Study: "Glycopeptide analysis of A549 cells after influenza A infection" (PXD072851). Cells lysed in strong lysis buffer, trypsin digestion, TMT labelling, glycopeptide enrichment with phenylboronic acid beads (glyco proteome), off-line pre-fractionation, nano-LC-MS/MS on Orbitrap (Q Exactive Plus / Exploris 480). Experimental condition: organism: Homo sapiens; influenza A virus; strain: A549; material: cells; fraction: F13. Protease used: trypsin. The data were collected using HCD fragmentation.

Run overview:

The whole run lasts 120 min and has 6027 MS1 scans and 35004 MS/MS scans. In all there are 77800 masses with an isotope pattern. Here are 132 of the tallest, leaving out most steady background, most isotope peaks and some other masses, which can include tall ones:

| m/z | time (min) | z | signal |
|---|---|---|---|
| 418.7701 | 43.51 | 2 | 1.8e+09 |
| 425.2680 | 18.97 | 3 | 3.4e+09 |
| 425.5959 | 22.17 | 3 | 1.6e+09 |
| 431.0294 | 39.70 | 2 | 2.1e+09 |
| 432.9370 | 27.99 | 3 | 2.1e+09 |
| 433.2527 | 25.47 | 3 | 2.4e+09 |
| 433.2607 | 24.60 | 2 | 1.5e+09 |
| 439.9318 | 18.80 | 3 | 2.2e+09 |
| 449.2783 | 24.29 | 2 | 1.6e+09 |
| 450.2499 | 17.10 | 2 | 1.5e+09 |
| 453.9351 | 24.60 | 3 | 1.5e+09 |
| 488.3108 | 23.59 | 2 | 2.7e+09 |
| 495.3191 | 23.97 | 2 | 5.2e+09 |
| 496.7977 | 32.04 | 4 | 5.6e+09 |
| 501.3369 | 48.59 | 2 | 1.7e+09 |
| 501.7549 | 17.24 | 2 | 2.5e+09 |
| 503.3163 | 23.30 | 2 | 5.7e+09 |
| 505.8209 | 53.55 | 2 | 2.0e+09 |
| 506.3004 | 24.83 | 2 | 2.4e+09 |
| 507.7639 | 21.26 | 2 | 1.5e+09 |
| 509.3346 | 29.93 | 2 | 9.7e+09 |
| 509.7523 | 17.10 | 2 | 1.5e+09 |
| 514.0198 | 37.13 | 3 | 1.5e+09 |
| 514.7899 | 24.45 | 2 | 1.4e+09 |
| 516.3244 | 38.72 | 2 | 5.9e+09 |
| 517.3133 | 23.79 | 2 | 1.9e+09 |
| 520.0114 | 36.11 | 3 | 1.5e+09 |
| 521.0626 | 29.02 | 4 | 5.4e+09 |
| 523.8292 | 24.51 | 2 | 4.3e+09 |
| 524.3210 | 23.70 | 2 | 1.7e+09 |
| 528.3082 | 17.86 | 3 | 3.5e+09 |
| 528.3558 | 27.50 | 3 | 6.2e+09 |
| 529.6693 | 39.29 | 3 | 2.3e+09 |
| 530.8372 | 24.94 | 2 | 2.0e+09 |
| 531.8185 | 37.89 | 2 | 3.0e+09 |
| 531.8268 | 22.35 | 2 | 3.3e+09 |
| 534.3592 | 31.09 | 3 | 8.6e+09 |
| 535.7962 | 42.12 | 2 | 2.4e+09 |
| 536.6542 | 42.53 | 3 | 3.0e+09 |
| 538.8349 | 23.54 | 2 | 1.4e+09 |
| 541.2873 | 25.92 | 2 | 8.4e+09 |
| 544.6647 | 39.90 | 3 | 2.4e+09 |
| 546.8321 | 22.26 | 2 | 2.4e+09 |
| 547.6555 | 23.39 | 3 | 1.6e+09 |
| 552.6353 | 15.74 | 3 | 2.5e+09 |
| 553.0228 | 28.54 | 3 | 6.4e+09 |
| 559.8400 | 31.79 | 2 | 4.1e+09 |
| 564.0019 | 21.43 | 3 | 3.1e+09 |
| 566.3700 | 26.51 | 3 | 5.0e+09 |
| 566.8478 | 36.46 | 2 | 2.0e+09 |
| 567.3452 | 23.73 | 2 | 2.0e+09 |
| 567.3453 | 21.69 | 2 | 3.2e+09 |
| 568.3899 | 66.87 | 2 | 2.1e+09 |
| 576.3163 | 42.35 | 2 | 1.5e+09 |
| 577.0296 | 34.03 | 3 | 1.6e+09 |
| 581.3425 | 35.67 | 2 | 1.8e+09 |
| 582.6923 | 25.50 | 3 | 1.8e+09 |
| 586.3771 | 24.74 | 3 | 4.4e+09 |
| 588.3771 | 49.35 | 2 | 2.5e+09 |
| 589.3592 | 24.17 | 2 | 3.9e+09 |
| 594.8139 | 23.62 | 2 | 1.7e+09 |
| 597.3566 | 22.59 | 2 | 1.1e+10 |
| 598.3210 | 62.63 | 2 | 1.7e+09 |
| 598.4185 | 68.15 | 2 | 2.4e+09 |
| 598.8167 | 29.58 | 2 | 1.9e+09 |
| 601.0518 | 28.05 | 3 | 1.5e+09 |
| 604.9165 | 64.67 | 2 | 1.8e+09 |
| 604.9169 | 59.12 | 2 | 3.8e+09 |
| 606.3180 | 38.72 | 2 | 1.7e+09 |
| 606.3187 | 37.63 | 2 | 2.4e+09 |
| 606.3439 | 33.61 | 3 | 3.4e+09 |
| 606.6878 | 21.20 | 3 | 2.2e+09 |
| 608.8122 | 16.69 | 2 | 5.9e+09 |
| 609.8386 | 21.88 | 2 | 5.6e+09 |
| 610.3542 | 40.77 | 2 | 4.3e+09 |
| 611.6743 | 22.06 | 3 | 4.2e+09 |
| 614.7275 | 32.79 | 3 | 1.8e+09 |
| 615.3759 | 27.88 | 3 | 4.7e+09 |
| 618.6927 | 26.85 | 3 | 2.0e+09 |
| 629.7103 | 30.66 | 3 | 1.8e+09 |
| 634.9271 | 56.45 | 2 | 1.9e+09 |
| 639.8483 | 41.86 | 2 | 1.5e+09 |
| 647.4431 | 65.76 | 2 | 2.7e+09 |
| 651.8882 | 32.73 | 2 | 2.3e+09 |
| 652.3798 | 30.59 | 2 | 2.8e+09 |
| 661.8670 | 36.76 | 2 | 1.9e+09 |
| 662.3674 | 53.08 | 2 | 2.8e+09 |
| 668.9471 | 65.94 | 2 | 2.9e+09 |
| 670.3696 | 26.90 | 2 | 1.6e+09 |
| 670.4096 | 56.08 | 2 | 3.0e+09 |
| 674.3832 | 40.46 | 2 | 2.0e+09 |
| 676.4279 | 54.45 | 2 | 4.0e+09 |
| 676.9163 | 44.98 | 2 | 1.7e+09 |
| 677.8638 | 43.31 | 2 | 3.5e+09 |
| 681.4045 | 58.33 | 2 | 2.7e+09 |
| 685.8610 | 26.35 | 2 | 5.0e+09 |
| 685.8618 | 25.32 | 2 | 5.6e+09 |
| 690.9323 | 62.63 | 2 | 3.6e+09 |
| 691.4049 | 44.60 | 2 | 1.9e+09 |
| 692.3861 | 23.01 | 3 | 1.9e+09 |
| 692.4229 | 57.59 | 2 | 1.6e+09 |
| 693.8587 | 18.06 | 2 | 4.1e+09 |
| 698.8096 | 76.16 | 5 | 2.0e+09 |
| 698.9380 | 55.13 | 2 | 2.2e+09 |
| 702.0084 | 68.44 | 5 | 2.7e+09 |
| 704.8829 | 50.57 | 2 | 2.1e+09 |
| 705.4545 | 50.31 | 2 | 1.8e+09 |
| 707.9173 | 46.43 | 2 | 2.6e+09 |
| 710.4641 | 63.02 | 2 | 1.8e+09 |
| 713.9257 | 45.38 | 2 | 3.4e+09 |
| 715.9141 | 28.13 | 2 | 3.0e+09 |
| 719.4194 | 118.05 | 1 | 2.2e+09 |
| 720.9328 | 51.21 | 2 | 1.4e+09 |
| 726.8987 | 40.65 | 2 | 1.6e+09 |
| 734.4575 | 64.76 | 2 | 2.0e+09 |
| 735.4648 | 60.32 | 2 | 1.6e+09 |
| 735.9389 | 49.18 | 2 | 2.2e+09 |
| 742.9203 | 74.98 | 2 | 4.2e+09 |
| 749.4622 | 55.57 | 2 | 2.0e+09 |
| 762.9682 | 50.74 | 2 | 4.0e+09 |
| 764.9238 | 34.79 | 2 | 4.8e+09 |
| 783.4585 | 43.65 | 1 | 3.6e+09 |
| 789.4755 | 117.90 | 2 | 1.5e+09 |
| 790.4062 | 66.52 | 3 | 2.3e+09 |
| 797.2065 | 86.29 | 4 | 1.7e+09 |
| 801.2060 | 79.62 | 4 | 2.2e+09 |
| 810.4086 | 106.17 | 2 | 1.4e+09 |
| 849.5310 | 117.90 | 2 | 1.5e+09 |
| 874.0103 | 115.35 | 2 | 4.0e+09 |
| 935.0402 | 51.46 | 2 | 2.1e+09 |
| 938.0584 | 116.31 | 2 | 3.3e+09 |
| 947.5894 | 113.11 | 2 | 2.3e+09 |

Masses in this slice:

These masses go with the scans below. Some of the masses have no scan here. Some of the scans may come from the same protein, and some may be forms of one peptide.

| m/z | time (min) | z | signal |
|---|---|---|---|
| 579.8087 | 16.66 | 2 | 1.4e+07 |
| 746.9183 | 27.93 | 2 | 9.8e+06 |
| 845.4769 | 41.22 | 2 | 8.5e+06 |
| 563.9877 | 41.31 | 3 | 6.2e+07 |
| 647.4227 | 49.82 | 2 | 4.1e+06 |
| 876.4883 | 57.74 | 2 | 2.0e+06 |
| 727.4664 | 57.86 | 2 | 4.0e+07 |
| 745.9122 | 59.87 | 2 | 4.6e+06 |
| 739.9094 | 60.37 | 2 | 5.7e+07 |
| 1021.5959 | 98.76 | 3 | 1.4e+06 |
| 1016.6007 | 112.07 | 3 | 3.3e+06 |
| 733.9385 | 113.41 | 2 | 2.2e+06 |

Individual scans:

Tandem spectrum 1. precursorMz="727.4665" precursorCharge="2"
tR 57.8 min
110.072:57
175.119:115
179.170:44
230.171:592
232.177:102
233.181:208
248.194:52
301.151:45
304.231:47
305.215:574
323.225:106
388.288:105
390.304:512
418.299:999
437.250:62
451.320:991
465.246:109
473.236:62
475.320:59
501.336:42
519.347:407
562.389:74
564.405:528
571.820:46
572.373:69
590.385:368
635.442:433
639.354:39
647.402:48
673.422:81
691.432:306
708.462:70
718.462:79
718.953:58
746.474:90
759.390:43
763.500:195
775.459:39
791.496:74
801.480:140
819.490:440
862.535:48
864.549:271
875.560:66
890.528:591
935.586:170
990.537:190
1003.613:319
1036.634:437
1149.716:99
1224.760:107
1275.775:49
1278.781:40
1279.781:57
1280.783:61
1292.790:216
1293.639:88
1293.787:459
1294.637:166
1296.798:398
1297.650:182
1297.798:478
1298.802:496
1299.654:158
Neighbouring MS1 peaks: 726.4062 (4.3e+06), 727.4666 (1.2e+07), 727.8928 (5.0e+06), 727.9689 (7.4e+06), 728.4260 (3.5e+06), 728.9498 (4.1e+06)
Candidate: [+304.2071]-ITATQALK[+304.2071] - 0.99
From: Cyclin-dependent kinase 7 (CDK7, P50613)
Interpreted peaks: internal-ATQ = 301.151; intact tag = 305.215; a1 = 390.304; b1 = 418.299; y1 = 451.320; b2-H2O = 501.336; b2 = 519.347; a3 = 562.389; y2 = 564.405; b3-H2O = 572.373; b3 = 590.385; y3 = 635.442; b4-H2O = 673.422; b4 = 691.432; parent-H2O^2+ = 718.462; parent-NH3^2+ = 718.953; y4-NH3 = 746.474; y4 = 763.500; a5 = 791.496; b5-H2O = 801.480; b5 = 819.490; a6 = 862.535; y5 = 864.549; b6 = 890.528; y6 = 935.586; b7 = 1003.613; y7 = 1036.634

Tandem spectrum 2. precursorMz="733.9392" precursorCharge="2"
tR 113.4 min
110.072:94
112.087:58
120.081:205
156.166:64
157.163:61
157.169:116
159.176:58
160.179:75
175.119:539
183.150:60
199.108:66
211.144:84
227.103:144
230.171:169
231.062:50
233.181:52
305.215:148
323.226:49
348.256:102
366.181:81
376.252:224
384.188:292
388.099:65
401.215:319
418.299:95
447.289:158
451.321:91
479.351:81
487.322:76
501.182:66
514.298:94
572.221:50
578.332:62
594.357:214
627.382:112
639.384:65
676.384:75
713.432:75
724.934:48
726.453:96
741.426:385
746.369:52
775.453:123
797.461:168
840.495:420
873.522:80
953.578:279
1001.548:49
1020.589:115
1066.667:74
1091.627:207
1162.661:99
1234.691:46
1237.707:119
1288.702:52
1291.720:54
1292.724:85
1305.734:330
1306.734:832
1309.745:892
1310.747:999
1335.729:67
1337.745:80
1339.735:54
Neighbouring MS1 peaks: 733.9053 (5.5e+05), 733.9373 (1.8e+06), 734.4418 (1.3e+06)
Candidate: [+304.2071]-AAFFVLLPER - 0.99
From: Bcl-2-related ovarian killer protein (BOK, Q9UMX3)
Interpreted peaks: Imm-R-NH3 = 112.087; Imm-F = 120.081; y1 = 175.119; intact tag = 305.215; a1 = 348.256; internal-AFF = 366.181; b1 = 376.252; y3-NH3 = 384.188; y3 = 401.215; b2 = 447.289; y4 = 514.298; b3 = 594.357; y5 = 627.382; a4 = 713.432; parent-H2O^2+ = 724.934; y6 = 726.453; b4 = 741.426; b5 = 840.495; y7 = 873.522; b6 = 953.578; y8 = 1020.589; b7 = 1066.667; y9 = 1091.627

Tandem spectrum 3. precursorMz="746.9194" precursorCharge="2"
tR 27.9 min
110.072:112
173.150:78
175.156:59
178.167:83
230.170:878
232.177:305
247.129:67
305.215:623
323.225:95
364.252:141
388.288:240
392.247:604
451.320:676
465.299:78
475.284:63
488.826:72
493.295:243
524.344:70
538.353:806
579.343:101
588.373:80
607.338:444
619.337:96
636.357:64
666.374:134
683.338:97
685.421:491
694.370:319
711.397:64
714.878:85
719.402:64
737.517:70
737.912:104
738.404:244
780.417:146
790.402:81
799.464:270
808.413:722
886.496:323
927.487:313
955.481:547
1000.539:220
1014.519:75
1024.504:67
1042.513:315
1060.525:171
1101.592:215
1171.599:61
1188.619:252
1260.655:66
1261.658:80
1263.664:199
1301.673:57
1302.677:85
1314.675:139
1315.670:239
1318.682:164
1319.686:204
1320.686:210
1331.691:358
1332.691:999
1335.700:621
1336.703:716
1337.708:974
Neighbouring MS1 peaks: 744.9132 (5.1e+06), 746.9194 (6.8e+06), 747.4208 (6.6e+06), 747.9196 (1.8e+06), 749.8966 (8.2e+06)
Candidate: [+304.2071]-STNSNFSK[+304.2071] - 0.99
From: Chromodomain Y-like protein (CDYL, Q9Y232)
Interpreted peaks: intact tag = 305.215; a1 = 364.252; b1 = 392.247; y1 = 451.320; a2 = 465.299; b2-H2O = 475.284; b2 = 493.295; y2 = 538.353; a3 = 579.343; b3 = 607.338; a4 = 666.374; y3 = 685.421; b4 = 694.370; parent-H2O^2+ = 737.912; parent-NH3^2+ = 738.404; a5 = 780.417; b5-H2O = 790.402; y4 = 799.464; b5 = 808.413; y5 = 886.496; a6 = 927.487; b6 = 955.481; y6 = 1000.539; a7 = 1014.519; b7-H2O = 1024.504; b7 = 1042.513; y7 = 1101.592

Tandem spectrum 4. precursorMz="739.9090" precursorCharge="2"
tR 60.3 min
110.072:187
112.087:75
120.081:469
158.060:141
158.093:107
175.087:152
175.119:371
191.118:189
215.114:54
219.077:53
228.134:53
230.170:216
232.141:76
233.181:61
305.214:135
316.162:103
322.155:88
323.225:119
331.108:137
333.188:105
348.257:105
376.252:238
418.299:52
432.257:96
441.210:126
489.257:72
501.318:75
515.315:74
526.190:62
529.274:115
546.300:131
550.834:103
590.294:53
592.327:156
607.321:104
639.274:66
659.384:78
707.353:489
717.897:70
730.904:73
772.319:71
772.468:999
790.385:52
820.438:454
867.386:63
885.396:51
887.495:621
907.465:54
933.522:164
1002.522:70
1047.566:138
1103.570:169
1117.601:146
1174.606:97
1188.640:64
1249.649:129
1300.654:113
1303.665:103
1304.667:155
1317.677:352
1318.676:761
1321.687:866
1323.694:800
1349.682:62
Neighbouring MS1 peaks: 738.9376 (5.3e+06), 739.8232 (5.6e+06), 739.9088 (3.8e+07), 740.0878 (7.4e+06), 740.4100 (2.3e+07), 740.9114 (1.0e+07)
Candidate: [+304.2071]-ATDDLINVTGR - 0.99
From: Lariat debranching enzyme (DBR1, Q9UK59)
Interpreted peaks: Imm-R-NH3 = 112.087; y1-NH3 = 158.093; y1 = 175.119; y2-NH3 = 215.114; internal-IN = 228.134; y2 = 232.141; intact tag = 305.214; y3-NH3 = 316.162; y3 = 333.188; a1 = 348.257; b1 = 376.252; y4 = 432.257; y5-NH3 = 529.274; y5 = 546.300; b3 = 592.327; y6 = 659.384; b4 = 707.353; parent-H2O^2+ = 730.904; y7 = 772.468; b5 = 820.438; y8 = 887.495; b6 = 933.522; y9 = 1002.522; b7 = 1047.566; y10 = 1103.570

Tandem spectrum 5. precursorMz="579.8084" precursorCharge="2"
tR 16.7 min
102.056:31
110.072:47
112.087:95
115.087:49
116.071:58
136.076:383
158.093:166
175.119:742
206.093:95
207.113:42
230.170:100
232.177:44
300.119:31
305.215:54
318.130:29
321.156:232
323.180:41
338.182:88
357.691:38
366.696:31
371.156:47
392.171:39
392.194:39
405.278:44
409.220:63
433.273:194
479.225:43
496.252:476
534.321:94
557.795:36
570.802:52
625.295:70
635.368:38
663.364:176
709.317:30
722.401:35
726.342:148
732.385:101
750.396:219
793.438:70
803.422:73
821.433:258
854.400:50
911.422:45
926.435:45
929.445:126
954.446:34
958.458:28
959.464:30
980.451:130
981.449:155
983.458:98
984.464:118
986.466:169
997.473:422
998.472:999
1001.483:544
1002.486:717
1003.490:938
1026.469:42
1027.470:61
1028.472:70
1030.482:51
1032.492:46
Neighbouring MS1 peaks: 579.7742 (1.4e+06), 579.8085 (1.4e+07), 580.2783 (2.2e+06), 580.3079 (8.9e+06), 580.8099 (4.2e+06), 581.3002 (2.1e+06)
Candidate: [+304.2071]-QTESAYR - 0.99
From: Chromodomain Y-like protein (CDYL, Q9Y232)
Interpreted peaks: Imm-E = 102.056; Imm-R-NH3 = 112.087; Imm-Y = 136.076; y1-NH3 = 158.093; y1 = 175.119; internal-TES-H2O = 300.119; intact tag = 305.215; internal-TES = 318.130; y2-NH3 = 321.156; y2 = 338.182; y3-NH3 = 392.194; a1 = 405.278; y3 = 409.220; b1 = 433.273; y4-NH3 = 479.225; y4 = 496.252; b2 = 534.321; parent-H2O^2+ = 570.802; y5 = 625.295; a3 = 635.368; b3 = 663.364; y6-NH3 = 709.317; a4 = 722.401; y6 = 726.342; b4-H2O = 732.385; b4 = 750.396; a5 = 793.438; b5-H2O = 803.422; b5 = 821.433

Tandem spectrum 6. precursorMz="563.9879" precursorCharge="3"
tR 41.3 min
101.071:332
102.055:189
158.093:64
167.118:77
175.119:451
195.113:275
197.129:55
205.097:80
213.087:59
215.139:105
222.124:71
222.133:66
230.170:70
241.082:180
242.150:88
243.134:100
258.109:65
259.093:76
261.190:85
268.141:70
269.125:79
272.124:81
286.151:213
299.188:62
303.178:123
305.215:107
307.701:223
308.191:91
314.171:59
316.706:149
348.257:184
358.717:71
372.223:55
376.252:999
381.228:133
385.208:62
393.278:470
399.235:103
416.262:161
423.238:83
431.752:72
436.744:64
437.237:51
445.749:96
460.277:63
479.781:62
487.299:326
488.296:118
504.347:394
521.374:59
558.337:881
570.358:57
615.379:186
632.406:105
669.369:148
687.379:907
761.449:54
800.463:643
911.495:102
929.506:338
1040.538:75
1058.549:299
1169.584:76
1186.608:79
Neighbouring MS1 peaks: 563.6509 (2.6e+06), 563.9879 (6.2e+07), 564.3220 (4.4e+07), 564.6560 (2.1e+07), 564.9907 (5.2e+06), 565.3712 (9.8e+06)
Candidate: AK[+304.2071]QEELEAALQR - 0.99
From: Keratin, type II cytoskeletal 7 (KRT7, P08729) (or a close relative)
Interpreted peaks: Imm-Q = 101.071; Imm-E = 102.055; y1-NH3 = 158.093; y1 = 175.119; internal-EL-CO = 215.139; internal-EE-H2O = 241.082; internal-LQ = 242.150; internal-EL = 243.134; internal-QE = 258.109; internal-EE = 259.093; internal-EAA = 272.124; y2-NH3 = 286.151; y2 = 303.178; intact tag = 305.215; b3-H2O^2+ = 307.701; b3-NH3^2+ = 308.191; internal-LEA = 314.171; b3^2+ = 316.706; b4-H2O^2+ = 372.223; b4^2+ = 381.228; internal-LEAA = 385.208; y3-NH3 = 399.235; y3 = 416.262; b5-H2O^2+ = 436.744; b5-NH3^2+ = 437.237; b5^2+ = 445.749; y4 = 487.299; b2 = 504.347; y5 = 558.337; b3-NH3 = 615.379; b3 = 632.406; y6-H2O = 669.369; y6 = 687.379; b4 = 761.449; y7 = 800.463; y8-H2O = 911.495; y8 = 929.506; y9-H2O = 1040.538; y9 = 1058.549; y10-NH3 = 1169.584; y10 = 1186.608

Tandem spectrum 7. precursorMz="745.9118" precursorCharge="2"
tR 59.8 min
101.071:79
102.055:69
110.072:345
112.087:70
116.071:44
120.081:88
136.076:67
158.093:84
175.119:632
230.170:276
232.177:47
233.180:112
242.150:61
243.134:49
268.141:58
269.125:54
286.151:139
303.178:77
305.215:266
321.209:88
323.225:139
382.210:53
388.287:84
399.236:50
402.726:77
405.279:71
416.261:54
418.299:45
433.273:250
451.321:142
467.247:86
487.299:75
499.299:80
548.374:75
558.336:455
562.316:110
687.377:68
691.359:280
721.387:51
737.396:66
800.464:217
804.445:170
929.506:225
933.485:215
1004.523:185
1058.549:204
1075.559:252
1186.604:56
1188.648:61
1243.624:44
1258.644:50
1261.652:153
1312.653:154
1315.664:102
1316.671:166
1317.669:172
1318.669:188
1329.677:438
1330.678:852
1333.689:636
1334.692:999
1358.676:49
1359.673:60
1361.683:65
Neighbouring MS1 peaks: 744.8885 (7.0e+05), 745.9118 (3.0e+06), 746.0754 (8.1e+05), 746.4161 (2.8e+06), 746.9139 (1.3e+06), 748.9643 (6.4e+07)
Against scan 6, this peptide measures about 199.13 Da lighter. The peaks in common include that scan's y2, y3, y4, y5, y6, y7, y8 and y9. Shifted by that mass: that scan's b3 to 433.273 (b1 here), b4 to 562.316 (b2 here).
Candidate: [+304.2071]-QEELEAALQR - 0.99
From: Keratin, type II cytoskeletal 7 (KRT7, P08729) (or a close relative)
Interpreted peaks: Imm-Q = 101.071; Imm-E = 102.055; Imm-R-NH3 = 112.087; y1-NH3 = 158.093; y1 = 175.119; y2-NH3 = 286.151; y2 = 303.178; intact tag = 305.215; y3-NH3 = 399.236; a1 = 405.279; y3 = 416.261; b1 = 433.273; y4 = 487.299; y5 = 558.336; b2 = 562.316; y6 = 687.377; b3 = 691.359; parent-NH3^2+ = 737.396; y7 = 800.464; b4 = 804.445; y8 = 929.506; b5 = 933.485; b6 = 1004.523; y9 = 1058.549; b7 = 1075.559; b8 = 1188.648

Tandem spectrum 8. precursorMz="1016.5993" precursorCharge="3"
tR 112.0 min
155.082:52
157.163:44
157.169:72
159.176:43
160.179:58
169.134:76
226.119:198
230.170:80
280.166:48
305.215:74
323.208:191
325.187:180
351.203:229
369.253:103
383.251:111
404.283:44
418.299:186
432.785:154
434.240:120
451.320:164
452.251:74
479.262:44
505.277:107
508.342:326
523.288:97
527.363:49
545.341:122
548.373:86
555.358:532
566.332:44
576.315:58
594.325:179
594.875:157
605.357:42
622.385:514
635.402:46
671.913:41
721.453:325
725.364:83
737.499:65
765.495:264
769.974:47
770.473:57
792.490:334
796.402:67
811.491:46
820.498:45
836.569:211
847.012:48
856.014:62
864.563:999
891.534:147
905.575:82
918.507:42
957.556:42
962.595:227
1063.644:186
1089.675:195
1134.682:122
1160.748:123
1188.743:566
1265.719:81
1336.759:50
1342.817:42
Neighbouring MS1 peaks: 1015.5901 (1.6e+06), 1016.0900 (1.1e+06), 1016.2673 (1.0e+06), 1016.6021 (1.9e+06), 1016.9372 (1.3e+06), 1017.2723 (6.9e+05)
Candidate: [+304.2071]-IHPLVPQVPGPVTAAMATGLAVNGK[+304.2071] at M+1 - 0.99
From: Chromodomain Y-like protein (CDYL, Q9Y232)
Interpreted peaks: internal-PG = 155.082; internal-PQ = 226.119; intact tag = 305.215; internal-VPQ = 325.187; internal-VPGP = 351.203; b4^2+ = 383.251; b1 = 418.299; b5^2+ = 432.785; y1 = 451.320; internal-PGPVT = 452.251; internal-PQVPG = 479.262; y2 = 508.342; internal-PGPVTA = 523.288; a2 = 527.363; b7^2+ = 545.341; b2 = 555.358; internal-PQVPGP = 576.315; b8^2+ = 594.875; y3-NH3 = 605.357; y3 = 622.385; b10^2+ = 671.913; y4 = 721.453; a4 = 737.499; b4 = 765.495; b12^2+ = 769.974; b12^2+ isotope = 770.473; y5 = 792.490; b13-H2O^2+ = 811.491; b13^2+ = 820.498; a5 = 836.569; b14-H2O^2+ = 847.012; b14^2+ = 856.014; b5 = 864.563; b15^2+ = 891.534; y6 = 905.575; y7 = 962.595; y8 = 1063.644; b7 = 1089.675; y9 = 1134.682; a8 = 1160.748; b8 = 1188.743; y10 = 1265.719; y11 = 1336.759; b10 = 1342.817

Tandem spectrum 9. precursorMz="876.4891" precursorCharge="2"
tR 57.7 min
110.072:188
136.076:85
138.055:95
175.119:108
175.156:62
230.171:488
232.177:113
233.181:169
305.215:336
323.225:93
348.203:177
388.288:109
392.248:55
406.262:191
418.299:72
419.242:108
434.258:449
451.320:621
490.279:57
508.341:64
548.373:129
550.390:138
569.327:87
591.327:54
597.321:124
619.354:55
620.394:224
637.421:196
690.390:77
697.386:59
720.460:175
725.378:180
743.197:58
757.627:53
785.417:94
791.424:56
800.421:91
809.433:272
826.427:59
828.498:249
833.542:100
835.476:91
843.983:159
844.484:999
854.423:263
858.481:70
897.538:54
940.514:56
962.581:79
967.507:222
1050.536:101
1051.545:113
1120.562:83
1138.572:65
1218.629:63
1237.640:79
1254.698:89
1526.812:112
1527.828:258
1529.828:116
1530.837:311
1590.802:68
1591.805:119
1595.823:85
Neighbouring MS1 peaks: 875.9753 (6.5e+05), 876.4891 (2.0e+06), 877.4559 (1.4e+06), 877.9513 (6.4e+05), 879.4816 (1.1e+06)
Candidate: [+304.2071]-EYQELM[+15.9949]SVK[+304.2071] at M+1 - 0.90
From: Keratin, type II cytoskeletal 7 (KRT7, P08729) (or a close relative)
Interpreted peaks: Imm-Y = 136.076; intact tag = 305.215; a1 = 406.262; b1 = 434.258; y1 = 451.320; y2 = 550.390; a2 = 569.327; b2 = 597.321; y3-NH3 = 620.394; y3 = 637.421; a3 = 697.386; y4-CH4SO = 720.460; b3 = 725.378; a4 = 826.427; y5-CH4SO = 833.542; parent-CH4SO^2+ = 843.983; parent-CH4SO^2+ isotope = 844.484; b4 = 854.423; y5 = 897.538; y6-CH4SO = 962.581; b5 = 967.507

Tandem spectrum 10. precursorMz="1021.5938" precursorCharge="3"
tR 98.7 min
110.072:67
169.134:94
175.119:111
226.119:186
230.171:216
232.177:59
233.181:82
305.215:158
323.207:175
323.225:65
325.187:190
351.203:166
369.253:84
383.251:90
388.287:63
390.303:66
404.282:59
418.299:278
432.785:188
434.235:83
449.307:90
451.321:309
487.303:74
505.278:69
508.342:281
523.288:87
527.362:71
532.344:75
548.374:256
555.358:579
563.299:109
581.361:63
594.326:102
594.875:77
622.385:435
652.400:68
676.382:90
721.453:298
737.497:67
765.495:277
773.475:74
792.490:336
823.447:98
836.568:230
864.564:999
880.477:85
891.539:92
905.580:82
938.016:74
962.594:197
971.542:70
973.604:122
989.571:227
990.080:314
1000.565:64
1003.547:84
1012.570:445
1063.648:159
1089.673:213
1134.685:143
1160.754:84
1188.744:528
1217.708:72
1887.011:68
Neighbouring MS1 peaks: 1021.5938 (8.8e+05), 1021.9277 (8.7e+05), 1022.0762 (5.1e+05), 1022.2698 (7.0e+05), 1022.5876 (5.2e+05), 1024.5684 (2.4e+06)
Candidate: [+304.2071]-IHPLVPQVPGPVTAAM[+15.9949]ATGLAVNGK[+304.2071] - 0.99
From: Chromodomain Y-like protein (CDYL, Q9Y232)
Interpreted peaks: Imm-H = 110.072; internal-PQ = 226.119; intact tag = 305.215; internal-VPQ = 325.187; internal-VPGP = 351.203; b4^2+ = 383.251; a1 = 390.303; b1 = 418.299; b5^2+ = 432.785; y1 = 451.321; y2 = 508.342; internal-PGPVTA = 523.288; a2 = 527.362; b2 = 555.358; b8^2+ = 594.875; y3 = 622.385; y4 = 721.453; a4 = 737.497; b4 = 765.495; y5 = 792.490; a5 = 836.568; b5 = 864.564; b15^2+ = 891.539; y6 = 905.580; y17^2+ = 938.016; y7 = 962.594; b17^2+ = 1000.565; y8 = 1063.648; b7 = 1089.673; y9 = 1134.685; a8 = 1160.754; b8 = 1188.744

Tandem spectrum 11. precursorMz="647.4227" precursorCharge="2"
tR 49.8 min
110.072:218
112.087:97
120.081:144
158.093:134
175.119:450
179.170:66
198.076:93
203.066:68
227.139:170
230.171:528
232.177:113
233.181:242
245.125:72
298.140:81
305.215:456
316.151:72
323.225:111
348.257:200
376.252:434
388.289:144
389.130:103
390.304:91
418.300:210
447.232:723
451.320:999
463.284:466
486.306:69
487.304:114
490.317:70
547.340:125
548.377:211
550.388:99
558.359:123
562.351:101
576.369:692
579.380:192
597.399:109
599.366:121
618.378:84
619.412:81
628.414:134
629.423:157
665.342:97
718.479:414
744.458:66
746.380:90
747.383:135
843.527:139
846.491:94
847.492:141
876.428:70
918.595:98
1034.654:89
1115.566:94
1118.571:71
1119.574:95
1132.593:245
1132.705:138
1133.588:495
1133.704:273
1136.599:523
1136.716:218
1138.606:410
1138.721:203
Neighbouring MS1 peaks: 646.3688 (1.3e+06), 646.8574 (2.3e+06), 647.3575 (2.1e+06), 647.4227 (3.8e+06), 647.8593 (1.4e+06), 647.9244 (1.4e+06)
Candidate: [+304.2071]-ASLAPVK[+304.2071] - 0.90
From: LisH domain-containing protein ARMC9 (ARMC9, Q7Z3E5)
Interpreted peaks: intact tag = 305.215; a1 = 348.257; b1 = 376.252; y1 = 451.320; b2 = 463.284; a3 = 548.377; y2 = 550.388; b3-H2O = 558.359; b3 = 576.369; y4 = 718.479; b5 = 744.458; b6 = 843.527; y6 = 918.595

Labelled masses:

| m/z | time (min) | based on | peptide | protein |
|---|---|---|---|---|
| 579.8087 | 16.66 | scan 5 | [+304.2071]-QTESAYR | CDYL |
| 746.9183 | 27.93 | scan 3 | [+304.2071]-STNSNFSK[+304.2071] | CDYL |
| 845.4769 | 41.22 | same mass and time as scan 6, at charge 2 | AK[+304.2071]QEELEAALQR | KRT7 (or a close relative) |
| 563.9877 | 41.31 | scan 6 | AK[+304.2071]QEELEAALQR | KRT7 (or a close relative) |
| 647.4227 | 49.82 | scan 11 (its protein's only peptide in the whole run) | [+304.2071]-ASLAPVK[+304.2071] | ARMC9 (rests on one peptide) |
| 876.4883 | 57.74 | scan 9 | [+304.2071]-EYQELM[+15.9949]SVK[+304.2071] at M+1 | KRT7 (or a close relative) |
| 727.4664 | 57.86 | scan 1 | [+304.2071]-ITATQALK[+304.2071] | CDK7 |
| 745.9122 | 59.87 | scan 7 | [+304.2071]-QEELEAALQR | KRT7 (or a close relative) |
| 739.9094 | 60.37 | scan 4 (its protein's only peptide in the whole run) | [+304.2071]-ATDDLINVTGR | DBR1 (rests on one peptide) |
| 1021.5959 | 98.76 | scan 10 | [+304.2071]-IHPLVPQVPGPVTAAM[+15.9949]ATGLAVNGK[+304.2071] | CDYL |
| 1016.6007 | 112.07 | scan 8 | [+304.2071]-IHPLVPQVPGPVTAAMATGLAVNGK[+304.2071] at M+1 | CDYL |
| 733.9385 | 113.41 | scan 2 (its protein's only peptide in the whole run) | [+304.2071]-AAFFVLLPER | BOK (rests on one peptide) |

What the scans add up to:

- Scans 3, 5, 8 and 10: 3 peptides of Chromodomain Y-like protein (CDYL, Q9Y232). These scans cover residues 140-147, 260-284 and 334-340 of its 598 residues.
- Scans 6, 7 and 9: 3 peptides of Keratin, type II cytoskeletal 7 (KRT7, P08729). These scans cover residues 352-363 and 374-382 of its 469 residues. 1 of the peptides could also come from a close relative.